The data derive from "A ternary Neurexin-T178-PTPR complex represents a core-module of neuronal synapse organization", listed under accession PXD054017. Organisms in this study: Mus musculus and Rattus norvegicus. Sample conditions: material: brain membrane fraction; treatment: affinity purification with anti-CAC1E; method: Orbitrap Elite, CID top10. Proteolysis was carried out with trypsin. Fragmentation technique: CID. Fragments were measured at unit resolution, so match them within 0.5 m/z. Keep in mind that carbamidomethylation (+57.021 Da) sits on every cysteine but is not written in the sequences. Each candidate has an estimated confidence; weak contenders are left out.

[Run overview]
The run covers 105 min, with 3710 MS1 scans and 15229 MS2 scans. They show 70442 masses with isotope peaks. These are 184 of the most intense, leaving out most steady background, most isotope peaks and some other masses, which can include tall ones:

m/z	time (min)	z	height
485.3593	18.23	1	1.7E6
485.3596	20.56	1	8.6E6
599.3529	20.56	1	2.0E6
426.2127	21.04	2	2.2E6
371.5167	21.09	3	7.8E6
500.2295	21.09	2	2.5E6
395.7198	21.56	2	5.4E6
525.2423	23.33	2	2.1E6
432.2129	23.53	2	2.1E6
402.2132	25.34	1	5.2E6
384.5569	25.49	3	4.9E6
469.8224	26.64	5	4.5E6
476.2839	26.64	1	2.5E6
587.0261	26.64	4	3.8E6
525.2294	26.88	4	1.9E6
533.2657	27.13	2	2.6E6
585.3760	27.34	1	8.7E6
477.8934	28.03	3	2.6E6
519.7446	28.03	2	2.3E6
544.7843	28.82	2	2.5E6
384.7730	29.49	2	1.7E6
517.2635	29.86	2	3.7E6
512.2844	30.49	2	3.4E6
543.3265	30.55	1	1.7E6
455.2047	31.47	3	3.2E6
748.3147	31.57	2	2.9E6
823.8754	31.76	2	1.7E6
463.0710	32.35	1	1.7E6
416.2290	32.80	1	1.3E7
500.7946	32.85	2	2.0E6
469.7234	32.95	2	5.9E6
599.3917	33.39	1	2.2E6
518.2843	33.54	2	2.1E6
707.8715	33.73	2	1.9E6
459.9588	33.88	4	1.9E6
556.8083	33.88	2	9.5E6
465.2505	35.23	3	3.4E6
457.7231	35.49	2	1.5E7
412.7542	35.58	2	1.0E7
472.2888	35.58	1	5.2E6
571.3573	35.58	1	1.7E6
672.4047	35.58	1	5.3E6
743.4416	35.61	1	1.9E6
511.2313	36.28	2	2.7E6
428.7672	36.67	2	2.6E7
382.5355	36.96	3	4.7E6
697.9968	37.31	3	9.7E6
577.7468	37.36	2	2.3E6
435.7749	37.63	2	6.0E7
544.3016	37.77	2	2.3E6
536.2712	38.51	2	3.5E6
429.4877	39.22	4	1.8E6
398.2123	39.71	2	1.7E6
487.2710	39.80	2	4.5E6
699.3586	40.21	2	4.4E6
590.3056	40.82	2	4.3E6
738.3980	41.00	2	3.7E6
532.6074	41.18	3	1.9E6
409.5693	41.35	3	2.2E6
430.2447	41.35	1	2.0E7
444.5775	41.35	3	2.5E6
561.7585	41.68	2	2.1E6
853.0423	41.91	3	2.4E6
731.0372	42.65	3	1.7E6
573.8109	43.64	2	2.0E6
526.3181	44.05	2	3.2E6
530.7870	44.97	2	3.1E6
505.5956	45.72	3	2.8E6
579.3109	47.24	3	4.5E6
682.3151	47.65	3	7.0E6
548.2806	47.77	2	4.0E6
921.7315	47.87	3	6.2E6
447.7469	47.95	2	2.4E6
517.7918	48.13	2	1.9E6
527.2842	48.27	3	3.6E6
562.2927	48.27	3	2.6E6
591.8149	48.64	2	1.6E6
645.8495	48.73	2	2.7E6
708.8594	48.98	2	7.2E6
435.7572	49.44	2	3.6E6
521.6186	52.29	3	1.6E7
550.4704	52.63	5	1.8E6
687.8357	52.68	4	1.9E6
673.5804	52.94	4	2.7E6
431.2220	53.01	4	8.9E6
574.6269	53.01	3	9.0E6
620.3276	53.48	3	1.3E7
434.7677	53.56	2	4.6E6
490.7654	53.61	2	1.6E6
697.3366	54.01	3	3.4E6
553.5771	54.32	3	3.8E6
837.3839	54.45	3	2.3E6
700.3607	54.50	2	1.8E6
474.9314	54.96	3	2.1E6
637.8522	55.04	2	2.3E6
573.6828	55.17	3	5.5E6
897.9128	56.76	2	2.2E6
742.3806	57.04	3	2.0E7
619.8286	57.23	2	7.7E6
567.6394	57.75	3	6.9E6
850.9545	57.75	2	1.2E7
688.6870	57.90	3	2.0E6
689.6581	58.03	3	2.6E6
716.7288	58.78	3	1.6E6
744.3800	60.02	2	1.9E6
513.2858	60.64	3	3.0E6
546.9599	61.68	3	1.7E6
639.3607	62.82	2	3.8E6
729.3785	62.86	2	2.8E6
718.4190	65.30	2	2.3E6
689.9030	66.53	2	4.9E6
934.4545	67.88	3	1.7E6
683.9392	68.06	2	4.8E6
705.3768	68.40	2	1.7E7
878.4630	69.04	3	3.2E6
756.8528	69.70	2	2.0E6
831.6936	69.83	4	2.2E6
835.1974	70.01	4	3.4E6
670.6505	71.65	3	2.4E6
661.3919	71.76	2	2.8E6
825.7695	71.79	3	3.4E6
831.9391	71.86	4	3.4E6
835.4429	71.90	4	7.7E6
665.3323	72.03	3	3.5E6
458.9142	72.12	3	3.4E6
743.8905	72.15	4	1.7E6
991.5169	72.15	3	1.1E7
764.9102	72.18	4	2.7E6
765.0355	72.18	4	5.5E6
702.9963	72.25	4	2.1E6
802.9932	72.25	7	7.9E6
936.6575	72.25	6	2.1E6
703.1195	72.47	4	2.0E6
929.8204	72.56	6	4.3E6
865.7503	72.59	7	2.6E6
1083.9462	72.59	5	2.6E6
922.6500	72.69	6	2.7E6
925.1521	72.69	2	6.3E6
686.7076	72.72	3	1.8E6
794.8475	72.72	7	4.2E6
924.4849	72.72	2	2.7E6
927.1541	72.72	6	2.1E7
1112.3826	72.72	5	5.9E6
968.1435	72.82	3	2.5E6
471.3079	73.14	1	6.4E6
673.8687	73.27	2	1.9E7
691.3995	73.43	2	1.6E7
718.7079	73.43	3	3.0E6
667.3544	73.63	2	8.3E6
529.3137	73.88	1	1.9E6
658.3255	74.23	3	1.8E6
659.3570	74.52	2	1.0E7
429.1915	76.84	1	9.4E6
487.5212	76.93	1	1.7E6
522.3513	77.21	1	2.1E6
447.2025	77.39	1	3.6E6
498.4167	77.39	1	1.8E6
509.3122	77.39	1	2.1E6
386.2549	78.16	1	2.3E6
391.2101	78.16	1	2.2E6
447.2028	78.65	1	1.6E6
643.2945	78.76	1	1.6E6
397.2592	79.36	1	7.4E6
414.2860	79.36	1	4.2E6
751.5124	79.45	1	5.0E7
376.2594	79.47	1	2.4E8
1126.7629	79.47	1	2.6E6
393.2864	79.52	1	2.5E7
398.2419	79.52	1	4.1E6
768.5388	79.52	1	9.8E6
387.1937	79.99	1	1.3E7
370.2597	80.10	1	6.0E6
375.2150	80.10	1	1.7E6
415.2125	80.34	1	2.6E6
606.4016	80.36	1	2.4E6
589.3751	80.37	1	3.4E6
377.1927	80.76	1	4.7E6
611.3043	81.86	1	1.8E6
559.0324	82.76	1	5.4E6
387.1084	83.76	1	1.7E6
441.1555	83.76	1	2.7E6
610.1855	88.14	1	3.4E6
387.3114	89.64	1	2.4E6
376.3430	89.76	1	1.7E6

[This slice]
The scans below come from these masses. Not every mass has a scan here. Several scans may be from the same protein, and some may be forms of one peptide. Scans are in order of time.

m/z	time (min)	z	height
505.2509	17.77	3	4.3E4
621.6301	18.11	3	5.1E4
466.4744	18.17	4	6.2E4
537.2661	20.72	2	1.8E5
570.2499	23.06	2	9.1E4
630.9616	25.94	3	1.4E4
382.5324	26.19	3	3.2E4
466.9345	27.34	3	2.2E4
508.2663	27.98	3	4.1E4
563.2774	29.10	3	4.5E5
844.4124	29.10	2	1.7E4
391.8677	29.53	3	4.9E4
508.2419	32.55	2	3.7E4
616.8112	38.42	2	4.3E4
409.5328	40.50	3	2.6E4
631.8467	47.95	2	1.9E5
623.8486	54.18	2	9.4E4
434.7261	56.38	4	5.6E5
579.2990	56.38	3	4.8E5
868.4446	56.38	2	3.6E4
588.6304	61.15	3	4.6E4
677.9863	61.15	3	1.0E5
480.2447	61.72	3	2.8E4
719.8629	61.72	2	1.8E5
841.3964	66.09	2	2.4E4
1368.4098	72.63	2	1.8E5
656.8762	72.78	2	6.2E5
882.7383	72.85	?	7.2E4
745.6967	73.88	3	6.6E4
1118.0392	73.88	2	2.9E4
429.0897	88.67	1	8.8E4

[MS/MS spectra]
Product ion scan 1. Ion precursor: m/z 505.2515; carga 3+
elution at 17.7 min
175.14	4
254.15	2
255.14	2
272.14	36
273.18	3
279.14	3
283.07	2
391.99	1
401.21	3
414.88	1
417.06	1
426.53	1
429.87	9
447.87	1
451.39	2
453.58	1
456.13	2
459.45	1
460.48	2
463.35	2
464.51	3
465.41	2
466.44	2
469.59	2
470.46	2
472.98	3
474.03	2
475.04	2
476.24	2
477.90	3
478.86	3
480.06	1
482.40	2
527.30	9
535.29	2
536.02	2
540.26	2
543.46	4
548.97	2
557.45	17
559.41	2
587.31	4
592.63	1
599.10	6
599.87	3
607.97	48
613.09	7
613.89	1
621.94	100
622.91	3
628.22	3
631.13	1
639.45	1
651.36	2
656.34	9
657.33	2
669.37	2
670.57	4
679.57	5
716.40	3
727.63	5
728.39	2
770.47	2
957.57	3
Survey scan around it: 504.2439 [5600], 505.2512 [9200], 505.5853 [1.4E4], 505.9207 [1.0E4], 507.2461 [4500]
Annotation:
- 175.14: y1+
- 272.14: y2+
- 401.21: y3+
- 429.87: y7++
- 679.57: y12++
- 527.30: b5+
- 656.34: b6+
- 957.57: b9+
- 621.94: b11++
- 669.37: y5-NH3+
- 557.45: y4+ or b10++
- 657.33: b6+ isotope
Match: RGSPEEATEREPR
Confidence: 99%

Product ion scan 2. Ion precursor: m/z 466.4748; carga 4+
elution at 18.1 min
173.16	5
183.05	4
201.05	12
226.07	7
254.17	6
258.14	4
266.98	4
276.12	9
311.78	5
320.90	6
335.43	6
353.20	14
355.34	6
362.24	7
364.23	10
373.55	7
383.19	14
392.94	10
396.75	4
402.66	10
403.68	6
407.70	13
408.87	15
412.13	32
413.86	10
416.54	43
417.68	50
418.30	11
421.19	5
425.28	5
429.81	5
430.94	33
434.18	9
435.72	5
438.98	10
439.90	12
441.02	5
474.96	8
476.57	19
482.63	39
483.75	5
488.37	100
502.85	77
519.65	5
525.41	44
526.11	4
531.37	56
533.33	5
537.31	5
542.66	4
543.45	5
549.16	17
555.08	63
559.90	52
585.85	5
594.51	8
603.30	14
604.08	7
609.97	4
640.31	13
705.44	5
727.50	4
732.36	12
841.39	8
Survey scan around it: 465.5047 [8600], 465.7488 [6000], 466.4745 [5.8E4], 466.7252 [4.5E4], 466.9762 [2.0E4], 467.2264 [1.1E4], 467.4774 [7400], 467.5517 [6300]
Annotation:
- 276.12: y2+
- 533.33: y4+
- 705.44: y6+
- 353.20: y6++
- 417.68: y7++
- 502.85: y9++
- 559.90: y10++
- 603.30: y11++
- 402.66: y11+++
- 732.36: y13++
- 488.37: y13+++
- 531.37: y14+++
- 555.08: y15+++
- 201.05: b2+
- 594.51: y11-H2O++
- 183.05: b2-H2O+
- 254.17: b3-H2O+
- 383.19: b4-H2O+
- 640.31: b6-H2O+
- 841.39: b8-H2O+
- 173.16: a2+
Match: EAAEKESNAVEGDKETR
Confidence: 99%

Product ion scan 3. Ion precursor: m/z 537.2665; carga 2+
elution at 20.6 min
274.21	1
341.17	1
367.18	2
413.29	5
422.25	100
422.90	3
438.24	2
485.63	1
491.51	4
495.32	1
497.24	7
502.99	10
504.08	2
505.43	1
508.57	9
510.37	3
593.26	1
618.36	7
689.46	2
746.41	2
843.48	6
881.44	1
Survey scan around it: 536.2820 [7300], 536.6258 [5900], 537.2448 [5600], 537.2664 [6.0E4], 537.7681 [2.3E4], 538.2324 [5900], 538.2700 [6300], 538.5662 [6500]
Annotation:
- 274.21: y2+
- 618.36: y5+
- 843.48: y8+
- 422.25: y8++
- 413.29: y8-H2O++
- 367.18: b4-H2O+
- 438.24: b5-H2O+
- 881.44: b9-H2O+
Match: ETPGADTQVR
Confidence: 99%

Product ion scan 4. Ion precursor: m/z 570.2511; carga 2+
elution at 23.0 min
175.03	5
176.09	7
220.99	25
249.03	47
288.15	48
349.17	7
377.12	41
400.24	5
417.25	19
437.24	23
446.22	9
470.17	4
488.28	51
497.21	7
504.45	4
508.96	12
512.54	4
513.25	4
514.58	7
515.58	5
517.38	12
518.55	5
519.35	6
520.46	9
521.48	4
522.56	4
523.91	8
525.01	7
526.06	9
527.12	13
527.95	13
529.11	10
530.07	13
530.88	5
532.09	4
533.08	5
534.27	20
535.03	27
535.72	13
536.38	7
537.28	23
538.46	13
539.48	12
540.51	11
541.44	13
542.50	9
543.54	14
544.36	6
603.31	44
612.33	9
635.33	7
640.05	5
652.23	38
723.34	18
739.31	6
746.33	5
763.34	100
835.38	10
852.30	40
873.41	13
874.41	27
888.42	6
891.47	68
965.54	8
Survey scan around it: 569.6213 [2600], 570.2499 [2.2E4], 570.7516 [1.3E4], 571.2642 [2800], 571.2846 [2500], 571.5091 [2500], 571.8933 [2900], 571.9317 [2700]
Annotation:
- 175.03: y1+
- 288.15: y2+
- 417.25: y3+
- 488.28: y4+
- 603.31: y5+
- 763.34: y6+
- 891.47: y7+
- 446.22: y7++
- 249.03: b2+
- 377.12: b3+
- 537.28: b4+
- 652.23: b5+
- 723.34: b6+
- 852.30: b7+
- 400.24: y3-NH3+
- 746.33: y6-NH3+
- 873.41: y7-H2O+
- 874.41: y7-NH3+
- 635.33: b5-NH3+
- 220.99: a2+
- 349.17: a3+
Match: [Gln->pyro-Glu]-QHQCDAELR
Confidence: 99%

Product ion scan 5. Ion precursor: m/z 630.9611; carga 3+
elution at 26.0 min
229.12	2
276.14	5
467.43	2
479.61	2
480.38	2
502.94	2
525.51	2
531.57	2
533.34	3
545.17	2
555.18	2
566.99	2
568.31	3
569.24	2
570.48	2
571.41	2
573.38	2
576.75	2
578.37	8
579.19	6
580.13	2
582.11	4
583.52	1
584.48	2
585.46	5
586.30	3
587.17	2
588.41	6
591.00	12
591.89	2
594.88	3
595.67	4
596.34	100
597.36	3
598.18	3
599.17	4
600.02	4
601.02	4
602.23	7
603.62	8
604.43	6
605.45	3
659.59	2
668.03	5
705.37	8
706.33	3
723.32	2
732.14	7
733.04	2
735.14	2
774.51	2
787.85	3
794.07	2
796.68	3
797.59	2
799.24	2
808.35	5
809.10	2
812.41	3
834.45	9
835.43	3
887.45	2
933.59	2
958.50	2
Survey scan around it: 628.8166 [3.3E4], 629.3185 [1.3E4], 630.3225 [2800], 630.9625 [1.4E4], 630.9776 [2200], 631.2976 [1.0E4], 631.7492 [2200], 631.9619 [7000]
Against scan 2, the neutral mass is about 27.99 Da heavier. Recurring here: scan 2's y2+, y4+, y6+ and y11++.
Annotation:
- 276.14: y2+
- 533.34: y4+
- 705.37: y6+
- 834.45: y7+
- 467.43: y8++
- 603.62: y11++
- 887.45: b8+
- 808.35: b15++
- 706.33: y6+ isotope
- 835.43: y7+ isotope
Match: [Formyl]-EAAEKESNAVEGDKETR
Confidence: 85%

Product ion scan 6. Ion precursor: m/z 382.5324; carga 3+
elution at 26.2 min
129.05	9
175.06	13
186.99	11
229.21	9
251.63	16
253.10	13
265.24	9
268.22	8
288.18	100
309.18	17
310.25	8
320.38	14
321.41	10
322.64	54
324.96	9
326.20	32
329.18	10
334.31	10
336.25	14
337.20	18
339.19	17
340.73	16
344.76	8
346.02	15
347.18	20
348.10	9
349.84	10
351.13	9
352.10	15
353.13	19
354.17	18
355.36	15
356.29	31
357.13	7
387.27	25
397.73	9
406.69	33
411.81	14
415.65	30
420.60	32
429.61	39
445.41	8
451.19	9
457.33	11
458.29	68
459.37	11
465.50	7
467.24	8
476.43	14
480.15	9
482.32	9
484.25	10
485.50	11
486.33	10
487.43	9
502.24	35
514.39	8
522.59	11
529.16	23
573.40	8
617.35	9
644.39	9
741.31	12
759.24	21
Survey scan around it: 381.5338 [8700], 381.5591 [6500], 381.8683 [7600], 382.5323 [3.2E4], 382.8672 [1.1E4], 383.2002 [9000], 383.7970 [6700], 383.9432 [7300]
Annotation:
- 175.06: y1+
- 288.18: y2+
- 387.27: y3+
- 502.24: y4+
- 251.63: y4++
- 617.35: y5+
- 309.18: y5++
- 344.76: y6++
- 329.18: b3+
- 458.29: b4+
- 529.16: b5+
- 265.24: b5++
- 322.64: b6++
- 759.24: b7+
- 429.61: b8++
- 484.25: y4-H2O+
- 741.31: b7-H2O+
- 459.37: b4+ isotope
Match: KEAEADDVLR
Confidence: 99%

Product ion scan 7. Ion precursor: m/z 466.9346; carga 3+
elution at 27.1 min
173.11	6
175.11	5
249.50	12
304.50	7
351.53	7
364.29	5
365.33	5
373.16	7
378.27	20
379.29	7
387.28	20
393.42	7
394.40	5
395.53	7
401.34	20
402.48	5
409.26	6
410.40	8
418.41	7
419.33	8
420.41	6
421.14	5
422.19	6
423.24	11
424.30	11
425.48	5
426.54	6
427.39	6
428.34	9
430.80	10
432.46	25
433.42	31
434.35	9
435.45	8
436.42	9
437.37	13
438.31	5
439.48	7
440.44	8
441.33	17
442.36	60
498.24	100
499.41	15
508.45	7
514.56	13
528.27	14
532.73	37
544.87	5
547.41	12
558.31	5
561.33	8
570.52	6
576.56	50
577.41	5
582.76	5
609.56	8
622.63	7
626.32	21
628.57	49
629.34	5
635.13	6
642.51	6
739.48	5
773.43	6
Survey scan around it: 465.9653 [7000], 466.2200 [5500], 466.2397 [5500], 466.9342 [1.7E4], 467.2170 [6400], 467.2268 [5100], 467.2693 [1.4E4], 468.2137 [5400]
Annotation:
- 175.11: y1+
- 401.34: y3+
- 498.24: y4+
- 626.32: y5+
- 739.48: y6+
- 365.33: b3+
- 773.43: b7+
- 387.28: b7++
- 378.27: b7-H2O++
- 442.36: b8-H2O++
- 402.48: y3+ isotope
- 499.41: y4+ isotope
Match: HKVPPTLQPPER
Confidence: 99%

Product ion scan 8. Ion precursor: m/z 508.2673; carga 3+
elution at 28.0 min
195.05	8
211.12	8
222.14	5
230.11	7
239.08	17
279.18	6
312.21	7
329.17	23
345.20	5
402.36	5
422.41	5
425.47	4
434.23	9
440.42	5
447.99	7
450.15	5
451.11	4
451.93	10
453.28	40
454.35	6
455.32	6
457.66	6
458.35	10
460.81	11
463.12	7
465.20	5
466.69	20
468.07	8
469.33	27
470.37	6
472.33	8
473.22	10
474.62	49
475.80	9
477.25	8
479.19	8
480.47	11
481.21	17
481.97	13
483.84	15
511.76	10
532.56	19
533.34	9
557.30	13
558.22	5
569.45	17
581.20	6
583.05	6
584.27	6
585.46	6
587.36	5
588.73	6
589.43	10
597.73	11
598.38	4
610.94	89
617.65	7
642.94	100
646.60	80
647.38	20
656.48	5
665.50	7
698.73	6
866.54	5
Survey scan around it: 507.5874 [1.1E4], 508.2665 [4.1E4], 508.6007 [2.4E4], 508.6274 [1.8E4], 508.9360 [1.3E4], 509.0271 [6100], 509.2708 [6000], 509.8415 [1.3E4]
Annotation:
- 458.35: y4+
- 557.30: y5+
- 656.48: y6+
- 866.54: y8+
- 511.76: y9++
- 569.45: y10++
- 642.94: y11++
- 239.08: b2+
- 483.84: b8++
- 597.73: b10++
- 646.60: b11++
- 211.12: a2+
- 473.22: a4+
- 434.23: b7++ or y8++
- 474.62: y12+++ or b8-H2O++
- 558.22: y5+ isotope
Match: THM[Oxidation]DRPLVVEPGR
Confidence: 99%

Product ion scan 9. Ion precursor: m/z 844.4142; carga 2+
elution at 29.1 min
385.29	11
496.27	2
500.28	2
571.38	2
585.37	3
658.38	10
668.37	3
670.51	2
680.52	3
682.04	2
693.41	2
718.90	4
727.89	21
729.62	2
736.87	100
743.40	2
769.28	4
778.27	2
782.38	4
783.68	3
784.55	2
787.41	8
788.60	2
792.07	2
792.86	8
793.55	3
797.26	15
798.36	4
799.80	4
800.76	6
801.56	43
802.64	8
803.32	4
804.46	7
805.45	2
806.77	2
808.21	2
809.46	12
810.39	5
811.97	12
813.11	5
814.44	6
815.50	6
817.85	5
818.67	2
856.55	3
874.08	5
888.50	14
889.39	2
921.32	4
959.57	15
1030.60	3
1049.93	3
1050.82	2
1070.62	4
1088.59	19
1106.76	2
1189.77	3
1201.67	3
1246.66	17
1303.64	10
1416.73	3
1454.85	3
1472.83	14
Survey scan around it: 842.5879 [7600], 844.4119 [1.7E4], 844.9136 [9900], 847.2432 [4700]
Annotation:
- 385.29: y3+
- 500.28: y4+
- 571.38: y5+
- 658.38: y6+
- 787.41: y7+
- 888.50: y8+
- 959.57: y9+
- 1088.59: y10+
- 1189.77: y11+
- 1246.66: y12+
- 1472.83: y14+
- 736.87: y14++
- 1030.60: b10+
- 1303.64: b13+
- 1416.73: b14+
- 1070.62: y10-H2O+
- 727.89: y14-H2O++
- 782.38: b8-H2O+
- 788.60: y7+ isotope
- 889.39: y8+ isotope
Match: SKPEGTEATESADLPR
Confidence: 99%

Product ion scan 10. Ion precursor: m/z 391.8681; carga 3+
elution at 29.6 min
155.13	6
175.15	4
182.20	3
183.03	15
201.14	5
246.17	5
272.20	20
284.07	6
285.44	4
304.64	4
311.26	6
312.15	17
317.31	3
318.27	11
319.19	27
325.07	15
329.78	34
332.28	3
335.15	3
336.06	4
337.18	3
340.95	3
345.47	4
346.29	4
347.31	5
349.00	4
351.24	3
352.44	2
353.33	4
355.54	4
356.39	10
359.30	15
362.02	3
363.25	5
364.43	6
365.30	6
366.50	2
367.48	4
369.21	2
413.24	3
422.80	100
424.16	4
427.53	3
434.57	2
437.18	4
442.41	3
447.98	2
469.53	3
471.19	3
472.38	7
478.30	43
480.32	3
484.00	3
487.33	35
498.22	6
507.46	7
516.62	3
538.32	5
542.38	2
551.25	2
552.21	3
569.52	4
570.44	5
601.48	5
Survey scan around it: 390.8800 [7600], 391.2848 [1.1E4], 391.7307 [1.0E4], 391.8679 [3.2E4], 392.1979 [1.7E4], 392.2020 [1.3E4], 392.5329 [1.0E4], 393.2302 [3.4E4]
Annotation:
- 175.15: y1+
- 272.20: y4++
- 329.78: y5++
- 422.80: y7++
- 487.33: y8++
- 478.30: y8-H2O++
- 183.03: b2-H2O+
- 312.15: b3-H2O+
Match: EAEADDVLRR
Confidence: 98%

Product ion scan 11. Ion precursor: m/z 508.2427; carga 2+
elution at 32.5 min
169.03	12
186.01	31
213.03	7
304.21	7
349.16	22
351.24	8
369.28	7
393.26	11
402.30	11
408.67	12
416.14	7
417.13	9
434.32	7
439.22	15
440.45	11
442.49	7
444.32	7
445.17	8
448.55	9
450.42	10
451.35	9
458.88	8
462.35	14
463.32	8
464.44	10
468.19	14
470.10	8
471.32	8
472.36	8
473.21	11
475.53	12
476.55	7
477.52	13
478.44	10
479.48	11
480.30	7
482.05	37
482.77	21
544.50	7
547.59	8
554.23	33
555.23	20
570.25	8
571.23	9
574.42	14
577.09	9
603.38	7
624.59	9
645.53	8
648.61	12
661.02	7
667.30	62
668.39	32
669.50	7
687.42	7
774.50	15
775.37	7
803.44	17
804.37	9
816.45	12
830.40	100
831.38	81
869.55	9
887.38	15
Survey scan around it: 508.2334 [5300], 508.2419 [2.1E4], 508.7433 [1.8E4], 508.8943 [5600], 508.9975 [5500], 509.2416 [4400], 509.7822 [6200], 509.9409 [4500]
Annotation:
- 439.22: y3+
- 554.23: y4+
- 667.30: y5+
- 830.40: y6+
- 186.01: b2+
- 349.16: b3+
- 462.35: b4+
- 169.03: b2-NH3+
- 444.32: b4-H2O+
- 445.17: b4-NH3+
- 434.32: a4+
- 668.39: y5+ isotope
Match: GQYLDYEK
Confidence: 99%

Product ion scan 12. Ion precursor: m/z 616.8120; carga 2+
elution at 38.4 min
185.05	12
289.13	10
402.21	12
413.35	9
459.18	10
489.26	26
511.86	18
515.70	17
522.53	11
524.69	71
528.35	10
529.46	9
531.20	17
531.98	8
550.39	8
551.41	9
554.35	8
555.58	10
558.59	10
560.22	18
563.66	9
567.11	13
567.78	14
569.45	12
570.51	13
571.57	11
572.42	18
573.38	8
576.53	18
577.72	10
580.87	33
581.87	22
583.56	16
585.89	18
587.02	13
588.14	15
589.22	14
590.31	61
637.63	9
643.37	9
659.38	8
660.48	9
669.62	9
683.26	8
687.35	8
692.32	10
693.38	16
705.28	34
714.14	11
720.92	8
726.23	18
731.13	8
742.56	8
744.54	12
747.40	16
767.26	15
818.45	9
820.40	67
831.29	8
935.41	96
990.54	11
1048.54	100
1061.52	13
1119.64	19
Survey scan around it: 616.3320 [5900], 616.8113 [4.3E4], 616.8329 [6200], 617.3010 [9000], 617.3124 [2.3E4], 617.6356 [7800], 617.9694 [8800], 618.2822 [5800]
Annotation:
- 289.13: y2+
- 402.21: y3+
- 489.26: y4+
- 590.31: y5+
- 705.28: y6+
- 820.40: y7+
- 935.41: y8+
- 1048.54: y9+
- 524.69: y9++
- 1119.64: y10+
- 185.05: b2+
- 413.35: b4+
- 528.35: b5+
- 643.37: b6+
- 831.29: b8+
- 687.35: y6-H2O+
Match: IALDDDTSINR
Confidence: 99%

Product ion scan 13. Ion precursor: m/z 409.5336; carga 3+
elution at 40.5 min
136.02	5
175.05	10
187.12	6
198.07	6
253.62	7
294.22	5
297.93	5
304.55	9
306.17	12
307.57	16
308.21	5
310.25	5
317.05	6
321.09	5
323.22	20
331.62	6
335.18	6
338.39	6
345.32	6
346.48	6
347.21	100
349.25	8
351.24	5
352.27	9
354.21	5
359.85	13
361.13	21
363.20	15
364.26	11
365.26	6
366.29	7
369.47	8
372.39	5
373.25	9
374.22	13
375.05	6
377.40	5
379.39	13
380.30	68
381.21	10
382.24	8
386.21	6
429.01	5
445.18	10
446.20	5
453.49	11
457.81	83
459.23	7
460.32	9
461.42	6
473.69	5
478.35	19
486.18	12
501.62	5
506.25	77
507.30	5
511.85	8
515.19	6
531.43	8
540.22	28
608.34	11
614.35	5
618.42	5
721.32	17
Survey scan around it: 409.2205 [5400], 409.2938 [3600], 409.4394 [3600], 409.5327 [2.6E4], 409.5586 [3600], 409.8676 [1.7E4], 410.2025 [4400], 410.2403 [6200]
Annotation:
- 175.05: y1+
- 306.17: y2+
- 506.25: y4+
- 253.62: y4++
- 310.25: y5++
- 460.32: y7++
- 540.22: y8++
- 308.21: b2+
- 445.18: b3+
- 608.34: b4+
- 304.55: b4++
- 721.32: b5+
- 361.13: b5++
- 531.43: y8-H2O++
- 352.27: b5-H2O++
- 136.02: Imm-Y
- 507.30: y4+ isotope
Match: FCHYIVTMR
Confidence: 99%

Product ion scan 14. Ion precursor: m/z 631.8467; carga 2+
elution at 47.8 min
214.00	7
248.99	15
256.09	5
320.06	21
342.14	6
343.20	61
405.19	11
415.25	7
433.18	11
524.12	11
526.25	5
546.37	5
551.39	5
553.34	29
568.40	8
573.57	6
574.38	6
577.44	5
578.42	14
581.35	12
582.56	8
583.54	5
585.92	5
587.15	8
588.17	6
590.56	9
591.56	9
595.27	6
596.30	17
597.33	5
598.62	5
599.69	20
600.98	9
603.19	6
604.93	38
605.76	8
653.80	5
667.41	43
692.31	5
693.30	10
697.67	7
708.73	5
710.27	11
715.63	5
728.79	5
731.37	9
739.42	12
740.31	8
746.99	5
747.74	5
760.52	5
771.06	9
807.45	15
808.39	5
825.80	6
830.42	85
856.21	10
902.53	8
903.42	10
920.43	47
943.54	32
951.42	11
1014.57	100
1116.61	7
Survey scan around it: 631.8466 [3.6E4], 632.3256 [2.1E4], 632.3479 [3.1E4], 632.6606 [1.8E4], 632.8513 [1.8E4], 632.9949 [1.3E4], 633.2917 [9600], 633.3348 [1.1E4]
Annotation:
- 343.20: y3+
- 553.34: y5+
- 667.41: y6+
- 830.42: y7+
- 943.54: y8+
- 1014.57: y9+
- 581.35: y10++
- 248.99: b2+
- 320.06: b3+
- 433.18: b4+
- 596.30: b5+
- 710.27: b6+
- 807.45: b7+
- 920.43: b8+
- 1116.61: b10+
- 415.25: b4-H2O+
- 692.31: b6-H2O+
- 693.30: b6-NH3+
- 902.53: b8-H2O+
- 903.42: b8-NH3+
- 405.19: a4+
- 597.33: b5+ isotope
- 808.39: b7+ isotope
Match: TM[Oxidation]ALYNPIPVK
Confidence: 99%

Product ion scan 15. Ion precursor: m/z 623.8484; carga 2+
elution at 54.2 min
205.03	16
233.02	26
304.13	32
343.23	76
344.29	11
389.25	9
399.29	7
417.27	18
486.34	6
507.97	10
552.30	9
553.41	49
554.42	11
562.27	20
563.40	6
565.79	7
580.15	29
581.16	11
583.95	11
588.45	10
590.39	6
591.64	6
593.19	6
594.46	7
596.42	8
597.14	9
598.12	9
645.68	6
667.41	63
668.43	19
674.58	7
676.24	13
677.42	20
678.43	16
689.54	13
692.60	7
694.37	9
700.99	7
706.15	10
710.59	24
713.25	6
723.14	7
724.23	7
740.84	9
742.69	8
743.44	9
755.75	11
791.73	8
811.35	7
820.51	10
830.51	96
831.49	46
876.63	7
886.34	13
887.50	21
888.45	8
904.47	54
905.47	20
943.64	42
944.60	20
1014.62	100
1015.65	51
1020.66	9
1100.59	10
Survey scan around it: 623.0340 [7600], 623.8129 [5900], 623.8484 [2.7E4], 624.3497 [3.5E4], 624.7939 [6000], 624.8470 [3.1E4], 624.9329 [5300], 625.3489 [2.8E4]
Relative to scan 14, the neutral mass is about 16.00 Da lighter. The peaks in common include scan 14's y3+, y5+, y6+, y7+, y8+ and y9+. Moved by the same mass: scan 14's b2+ to 233.02, b3+ to 304.13, b4+ to 417.27, b5+ to 580.15, b6+ to 694.37.
Annotation:
- 343.23: y3+
- 553.41: y5+
- 667.41: y6+
- 830.51: y7+
- 943.64: y8+
- 1014.62: y9+
- 507.97: y9++
- 233.02: b2+
- 304.13: b3+
- 417.27: b4+
- 580.15: b5+
- 694.37: b6+
- 904.47: b8+
- 1100.59: b10+
- 399.29: b4-H2O+
- 562.27: b5-H2O+
- 676.24: b6-H2O+
- 887.50: b8-NH3+
- 205.03: a2+
- 389.25: a4+
- 552.30: a5+
- 554.42: y5+ isotope
- 563.40: b5-H2O+ isotope
- 581.16: b5+ isotope
- 668.43: y6+ isotope
- 831.49: y7+ isotope
- 888.45: b8-NH3+ isotope
- 905.47: b8+ isotope
- 944.60: y8+ isotope
- 1015.65: y9+ isotope
Match: TMALYNPIPVK
Confidence: 99%

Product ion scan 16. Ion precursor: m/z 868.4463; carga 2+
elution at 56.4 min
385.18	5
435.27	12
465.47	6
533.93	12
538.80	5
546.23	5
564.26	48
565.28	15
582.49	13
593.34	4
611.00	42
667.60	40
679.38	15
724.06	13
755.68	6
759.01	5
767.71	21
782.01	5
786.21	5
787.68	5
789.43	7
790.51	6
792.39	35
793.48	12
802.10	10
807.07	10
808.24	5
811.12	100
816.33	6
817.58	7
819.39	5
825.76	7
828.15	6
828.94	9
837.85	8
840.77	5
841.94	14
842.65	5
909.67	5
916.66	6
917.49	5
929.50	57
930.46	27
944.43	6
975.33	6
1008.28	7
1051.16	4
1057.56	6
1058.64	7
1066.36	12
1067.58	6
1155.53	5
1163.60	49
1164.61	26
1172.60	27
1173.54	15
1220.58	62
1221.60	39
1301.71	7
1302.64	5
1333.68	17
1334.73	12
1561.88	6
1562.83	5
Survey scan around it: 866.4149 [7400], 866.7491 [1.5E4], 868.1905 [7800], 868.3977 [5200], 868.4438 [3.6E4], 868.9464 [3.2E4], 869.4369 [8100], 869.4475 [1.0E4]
Annotation:
- 435.27: y3+
- 564.26: y4+
- 679.38: y5+
- 792.39: y6+
- 929.50: y7+
- 465.47: y7++
- 1066.36: y8+
- 533.93: y8++
- 1163.60: y9+
- 582.49: y9++
- 1220.58: y10+
- 611.00: y10++
- 1333.68: y11+
- 667.60: y11++
- 724.06: y12++
- 767.71: y13++
- 811.12: y14++
- 944.43: b9+
- 1057.56: b10+
- 1172.60: b11+
- 1301.71: b12+
- 1561.88: b14+
- 546.23: y4-H2O+
- 802.10: y14-H2O++
- 385.18: b4-H2O+
- 789.43: b8-H2O+
- 1155.53: b11-NH3+
- 565.28: y4+ isotope
- 793.48: y6+ isotope
- 930.46: y7+ isotope
- 1164.61: y9+ isotope
- 1173.54: b11+ isotope
- 1221.60: y10+ isotope
- 1302.64: b12+ isotope
- 1334.73: y11+ isotope
- 1562.83: b14+ isotope
Match: DSSILGPHHLDEFIR
Confidence: 99%

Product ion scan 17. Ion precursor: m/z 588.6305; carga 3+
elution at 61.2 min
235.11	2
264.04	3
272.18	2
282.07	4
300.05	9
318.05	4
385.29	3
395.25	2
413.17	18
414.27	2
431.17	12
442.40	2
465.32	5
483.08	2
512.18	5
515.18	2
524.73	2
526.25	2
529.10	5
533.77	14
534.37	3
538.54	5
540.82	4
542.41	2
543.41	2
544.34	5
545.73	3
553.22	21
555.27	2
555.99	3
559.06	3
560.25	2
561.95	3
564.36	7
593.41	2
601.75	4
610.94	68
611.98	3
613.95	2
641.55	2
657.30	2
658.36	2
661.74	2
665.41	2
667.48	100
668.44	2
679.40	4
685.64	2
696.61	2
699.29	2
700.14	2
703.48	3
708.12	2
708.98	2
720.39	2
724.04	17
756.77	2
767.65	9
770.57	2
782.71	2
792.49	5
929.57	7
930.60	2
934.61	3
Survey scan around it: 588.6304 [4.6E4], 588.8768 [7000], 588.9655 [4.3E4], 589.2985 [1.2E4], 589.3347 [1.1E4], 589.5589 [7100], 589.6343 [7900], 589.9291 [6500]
Compared with scan 16, the neutral mass is about 27.99 Da heavier. The peaks in common include that scan's y6+, y7+, y7++, y8++, y10++, y11++, y12++ and y13++.
Annotation:
- 564.36: y4+
- 679.40: y5+
- 792.49: y6+
- 929.57: y7+
- 465.32: y7++
- 533.77: y8++
- 610.94: y10++
- 667.48: y11++
- 724.04: y12++
- 767.65: y13++
- 431.17: b4+
- 544.34: b5+
- 300.05: b3-H2O+
- 413.17: b4-H2O+
- 414.27: b4-H2O+ isotope
- 930.60: y7+ isotope
Match: [Formyl]-DSSILGPHHLDEFIR
Confidence: 65%
Other possibilities: DS[Formyl]SILGPHHLDEFIR, probability 20%

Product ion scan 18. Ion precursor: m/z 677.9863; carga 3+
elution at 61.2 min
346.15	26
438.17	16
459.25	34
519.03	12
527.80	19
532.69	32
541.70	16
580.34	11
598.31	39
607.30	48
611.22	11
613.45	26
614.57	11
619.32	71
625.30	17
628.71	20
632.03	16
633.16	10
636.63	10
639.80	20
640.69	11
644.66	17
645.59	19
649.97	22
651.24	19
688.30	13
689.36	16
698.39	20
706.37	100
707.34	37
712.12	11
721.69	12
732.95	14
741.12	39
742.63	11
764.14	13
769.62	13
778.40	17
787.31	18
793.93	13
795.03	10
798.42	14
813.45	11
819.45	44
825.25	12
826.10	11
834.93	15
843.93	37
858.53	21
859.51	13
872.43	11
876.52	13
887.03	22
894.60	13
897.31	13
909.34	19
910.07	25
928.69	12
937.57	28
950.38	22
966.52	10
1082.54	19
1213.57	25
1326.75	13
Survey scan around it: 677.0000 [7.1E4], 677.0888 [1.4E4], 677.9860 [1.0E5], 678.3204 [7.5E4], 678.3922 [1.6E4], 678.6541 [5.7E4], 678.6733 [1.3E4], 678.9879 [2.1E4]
Annotation:
- 346.15: y3+
- 459.25: y4+
- 619.32: y5+
- 706.37: y6+
- 819.45: y7+
- 950.38: y8+
- 793.93: y13++
- 858.53: y14++
- 887.03: y15++
- 937.57: y16++
- 1082.54: b10+
- 541.70: b10++
- 1213.57: b11+
- 607.30: b11++
- 1326.75: b12+
- 787.31: b14++
- 843.93: b15++
- 872.43: b16++
- 688.30: y6-H2O+
- 689.36: y6-NH3+
- 598.31: b11-H2O++
- 698.39: b13-H2O++
- 778.40: b14-H2O++
- 834.93: b15-H2O++
- 532.69: y9++ or b10-H2O++
Match: SATGEAWHEIMLSCLGNR
Confidence: 99%

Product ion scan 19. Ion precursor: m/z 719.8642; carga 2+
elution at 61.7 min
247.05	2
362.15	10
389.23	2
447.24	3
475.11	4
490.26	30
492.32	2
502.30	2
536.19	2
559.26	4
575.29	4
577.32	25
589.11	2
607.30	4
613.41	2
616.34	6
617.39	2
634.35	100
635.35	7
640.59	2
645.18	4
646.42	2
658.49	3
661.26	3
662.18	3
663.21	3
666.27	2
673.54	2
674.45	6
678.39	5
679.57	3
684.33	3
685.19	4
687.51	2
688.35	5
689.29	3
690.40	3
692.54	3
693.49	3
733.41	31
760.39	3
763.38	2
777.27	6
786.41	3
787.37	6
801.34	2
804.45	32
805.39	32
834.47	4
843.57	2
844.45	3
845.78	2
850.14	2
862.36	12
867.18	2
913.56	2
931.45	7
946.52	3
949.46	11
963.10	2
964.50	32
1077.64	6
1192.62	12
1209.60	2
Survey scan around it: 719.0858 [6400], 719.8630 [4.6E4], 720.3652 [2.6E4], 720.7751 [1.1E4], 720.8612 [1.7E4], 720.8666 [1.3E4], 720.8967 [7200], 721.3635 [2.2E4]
Annotation:
- 490.26: y4+
- 577.32: y5+
- 634.35: y6+
- 733.41: y7+
- 804.45: y8+
- 964.50: y9+
- 1077.64: y10+
- 1192.62: y11+
- 362.15: b3+
- 805.39: b7+
- 862.36: b8+
- 949.46: b9+
- 559.26: y5-H2O+
- 616.34: y6-H2O+
- 786.41: y8-H2O+
- 946.52: y9-H2O+
- 688.35: b6-H2O+
- 844.45: b8-H2O+
- 931.45: b9-H2O+
- 447.24: a4+
- 607.30: a5+
- 834.47: a8+
Match: FVDLCAVGSPFAR
Confidence: 99%

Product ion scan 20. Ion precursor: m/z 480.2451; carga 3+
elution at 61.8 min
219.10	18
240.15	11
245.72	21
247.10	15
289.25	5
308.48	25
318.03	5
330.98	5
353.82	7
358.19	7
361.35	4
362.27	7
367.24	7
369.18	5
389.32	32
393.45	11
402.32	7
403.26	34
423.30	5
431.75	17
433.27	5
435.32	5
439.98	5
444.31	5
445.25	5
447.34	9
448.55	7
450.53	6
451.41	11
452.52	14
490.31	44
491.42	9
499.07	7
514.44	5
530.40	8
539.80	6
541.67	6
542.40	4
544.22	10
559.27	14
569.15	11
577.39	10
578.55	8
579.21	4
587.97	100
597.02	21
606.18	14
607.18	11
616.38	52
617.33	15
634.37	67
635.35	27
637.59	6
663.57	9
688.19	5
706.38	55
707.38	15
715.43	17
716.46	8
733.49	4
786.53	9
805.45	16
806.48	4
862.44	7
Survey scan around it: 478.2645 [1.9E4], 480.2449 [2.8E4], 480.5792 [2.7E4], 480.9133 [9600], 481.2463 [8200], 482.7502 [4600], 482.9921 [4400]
Same neutral mass as scan 19, in a different charge state and at about the same time. Shared peaks include that scan's b3+, b7+, b8+, y4+, y5+, y6+ and y7+.
Annotation:
- 490.31: y4+
- 245.72: y4++
- 577.39: y5+
- 289.25: y5++
- 634.37: y6+
- 733.49: y7+
- 367.24: y7++
- 597.02: y11++
- 247.10: b2+
- 362.27: b3+
- 706.38: b6+
- 353.82: b6++
- 805.45: b7+
- 862.44: b8+
- 431.75: b8++
- 715.43: y7-H2O+
- 530.40: y10-H2O++
- 219.10: a2+
- 447.34: a4+
- 491.42: y4+ isotope
- 707.38: b6+ isotope
- 716.46: y7-H2O+ isotope
- 806.48: b7+ isotope
Match: FVDLCAVGSPFAR
Confidence: 99%

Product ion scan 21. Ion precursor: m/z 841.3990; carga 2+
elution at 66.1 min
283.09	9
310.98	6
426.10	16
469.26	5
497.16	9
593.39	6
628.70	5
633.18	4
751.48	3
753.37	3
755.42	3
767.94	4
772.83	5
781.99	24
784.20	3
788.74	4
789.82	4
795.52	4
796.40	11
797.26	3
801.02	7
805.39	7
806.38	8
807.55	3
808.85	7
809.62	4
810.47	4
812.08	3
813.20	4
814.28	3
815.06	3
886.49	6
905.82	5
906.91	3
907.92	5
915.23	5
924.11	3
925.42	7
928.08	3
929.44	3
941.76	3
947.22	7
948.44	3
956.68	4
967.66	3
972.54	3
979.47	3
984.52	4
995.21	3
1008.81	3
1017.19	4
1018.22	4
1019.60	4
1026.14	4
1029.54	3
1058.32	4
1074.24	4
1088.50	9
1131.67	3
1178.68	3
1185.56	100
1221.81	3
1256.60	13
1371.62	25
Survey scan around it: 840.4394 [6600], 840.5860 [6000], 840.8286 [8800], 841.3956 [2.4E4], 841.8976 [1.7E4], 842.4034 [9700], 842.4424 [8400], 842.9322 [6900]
Annotation:
- 796.40: y6+
- 925.42: y7+
- 1088.50: y8+
- 1185.56: y9+
- 593.39: y9++
- 1256.60: y10+
- 1371.62: y11+
- 767.94: y12++
- 426.10: b3+
- 497.16: b4+
- 283.09: a2+
- 469.26: a4+
- 797.26: y6+ isotope
Match: FYDAPYEYELMLK
Confidence: 99%

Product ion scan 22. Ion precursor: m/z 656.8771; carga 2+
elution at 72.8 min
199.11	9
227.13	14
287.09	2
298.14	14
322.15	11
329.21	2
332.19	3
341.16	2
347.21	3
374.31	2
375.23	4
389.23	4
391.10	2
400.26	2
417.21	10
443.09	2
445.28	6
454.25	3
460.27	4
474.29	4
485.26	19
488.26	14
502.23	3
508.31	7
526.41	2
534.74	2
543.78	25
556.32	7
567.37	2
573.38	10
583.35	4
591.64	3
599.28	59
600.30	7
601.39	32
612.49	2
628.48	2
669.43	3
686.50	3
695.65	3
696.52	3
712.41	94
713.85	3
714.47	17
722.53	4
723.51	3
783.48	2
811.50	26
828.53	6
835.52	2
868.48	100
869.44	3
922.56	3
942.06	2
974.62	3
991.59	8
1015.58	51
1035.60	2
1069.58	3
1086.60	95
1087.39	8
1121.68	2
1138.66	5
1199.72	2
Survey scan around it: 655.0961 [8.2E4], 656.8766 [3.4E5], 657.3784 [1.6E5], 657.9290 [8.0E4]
Annotation:
- 322.15: y2+
- 485.26: y3+
- 599.28: y4+
- 712.41: y5+
- 811.50: y6+
- 868.48: y7+
- 1015.58: y8+
- 508.31: y8++
- 1086.60: y9+
- 543.78: y9++
- 1199.72: y10+
- 227.13: b2+
- 298.14: b3+
- 445.28: b4+
- 502.23: b5+
- 601.39: b6+
- 714.47: b7+
- 828.53: b8+
- 991.59: b9+
- 1138.66: b10+
- 1069.58: y9-NH3+
- 583.35: b6-H2O+
- 696.52: b7-H2O+
- 974.62: b9-NH3+
- 1121.68: b10-NH3+
- 199.11: a2+
- 417.21: a4+
- 474.29: a5+
- 573.38: a6+
- 686.50: a7+
- 869.44: y7+ isotope
Match: IIAFGVLNYFR
Confidence: 99%

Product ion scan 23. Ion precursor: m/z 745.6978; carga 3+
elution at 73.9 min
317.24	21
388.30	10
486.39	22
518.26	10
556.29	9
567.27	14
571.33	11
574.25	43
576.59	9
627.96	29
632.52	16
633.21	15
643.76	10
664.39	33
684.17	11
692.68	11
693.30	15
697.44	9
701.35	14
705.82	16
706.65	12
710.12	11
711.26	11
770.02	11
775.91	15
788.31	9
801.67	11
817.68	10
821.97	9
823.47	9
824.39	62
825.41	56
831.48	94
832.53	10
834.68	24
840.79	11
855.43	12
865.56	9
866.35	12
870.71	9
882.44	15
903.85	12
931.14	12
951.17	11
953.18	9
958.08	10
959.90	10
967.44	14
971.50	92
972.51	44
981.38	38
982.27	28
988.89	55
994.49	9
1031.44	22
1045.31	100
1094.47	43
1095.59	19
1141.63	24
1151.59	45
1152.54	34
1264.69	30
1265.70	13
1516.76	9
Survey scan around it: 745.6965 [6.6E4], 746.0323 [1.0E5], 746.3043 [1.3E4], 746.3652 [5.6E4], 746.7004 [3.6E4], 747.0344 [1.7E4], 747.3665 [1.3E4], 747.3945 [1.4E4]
Annotation:
- 317.24: y3+
- 388.30: y4+
- 664.39: y6+
- 824.39: y7+
- 971.50: y8+
- 486.39: y8++
- 1141.63: y10+
- 571.33: y10++
- 627.96: y11++
- 701.35: y12++
- 831.48: y14++
- 574.25: b5+
- 981.38: b8+
- 1094.47: b9+
- 1151.59: b10+
- 576.59: b10++
- 1264.69: b11+
- 959.90: b16++
- 988.89: b17++
- 1045.31: b18++
- 556.29: b5-H2O+
- 567.27: b10-H2O++
- 697.44: b12-H2O++
- 951.17: b16-H2O++
- 972.51: y8+ isotope
- 982.27: b8+ isotope
- 1095.59: b9+ isotope
- 1152.54: b10+ isotope
- 1265.70: b11+ isotope
Match: LDDTEPYFIGIFCFEAGIK
Confidence: 99%

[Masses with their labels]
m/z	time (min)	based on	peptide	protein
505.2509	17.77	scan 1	RGSPEEATEREPR	Cacna1b
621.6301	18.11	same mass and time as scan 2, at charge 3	EAAEKESNAVEGDKETR	Cacna1b
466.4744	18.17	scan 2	EAAEKESNAVEGDKETR	Cacna1b
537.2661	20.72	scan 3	ETPGADTQVR	Cacna1b
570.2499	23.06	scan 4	[Gln->pyro-Glu]-QHQCDAELR	Cacna1b
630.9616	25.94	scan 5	[Formyl]-EAAEKESNAVEGDKETR	Cacna1b
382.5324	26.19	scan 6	KEAEADDVLR	Cacna1b
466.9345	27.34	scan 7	HKVPPTLQPPER	Cacna1b
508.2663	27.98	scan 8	THM[Oxidation]DRPLVVEPGR	Cacna1b
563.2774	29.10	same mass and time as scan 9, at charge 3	SKPEGTEATESADLPR	Cacna1b
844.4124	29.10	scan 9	SKPEGTEATESADLPR	Cacna1b
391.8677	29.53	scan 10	EAEADDVLRR	Cacna1b
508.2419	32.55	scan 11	GQYLDYEK	Cacna1b
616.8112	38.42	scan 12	IALDDDTSINR	Cacna1b
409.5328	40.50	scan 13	FCHYIVTMR	Cacna1b
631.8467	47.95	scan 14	TM[Oxidation]ALYNPIPVK	Cacna1b
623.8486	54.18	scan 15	TMALYNPIPVK	Cacna1b
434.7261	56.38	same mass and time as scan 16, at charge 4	DSSILGPHHLDEFIR	Cacna1b
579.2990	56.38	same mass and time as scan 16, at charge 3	DSSILGPHHLDEFIR	Cacna1b
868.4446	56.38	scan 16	DSSILGPHHLDEFIR	Cacna1b
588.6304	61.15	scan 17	[Formyl]-DSSILGPHHLDEFIR (site uncertain)	Cacna1b
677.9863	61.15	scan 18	SATGEAWHEIMLSCLGNR	Cacna1b
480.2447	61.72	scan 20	FVDLCAVGSPFAR	Cacna1b
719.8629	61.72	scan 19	FVDLCAVGSPFAR	Cacna1b
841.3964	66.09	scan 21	FYDAPYEYELMLK	Cacna1b
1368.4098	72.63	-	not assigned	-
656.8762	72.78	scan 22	IIAFGVLNYFR	Cacna1b
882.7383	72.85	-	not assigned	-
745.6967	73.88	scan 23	LDDTEPYFIGIFCFEAGIK	Cacna1b (or a close relative)
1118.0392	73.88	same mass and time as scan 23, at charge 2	LDDTEPYFIGIFCFEAGIK	Cacna1b (or a close relative)
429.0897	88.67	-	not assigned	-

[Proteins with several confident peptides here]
- Scans 1, 2, 3, 4, 5, 6, 7, 8, 9, 10, 11, 12, 13, 14, 15, 16, 17, 18, 19, 20, 21, 22 and 23: 19 peptides of Voltage-dependent N-type calcium channel subunit alpha-1B (Cacna1b, O55017, Mus musculus). These scans cover residues 55-65, 130-148, 438-450, 811-823, 834-849, 894-903, 913-925, 979-1007, 1098-1108, 1131-1139, 1317-1324, 1485-1497, 1515-1525, 1615-1625, 1642-1659, 1708-1722 and 1805-1813 of its 2327 residues. 1 of the peptides could also come from a close relative.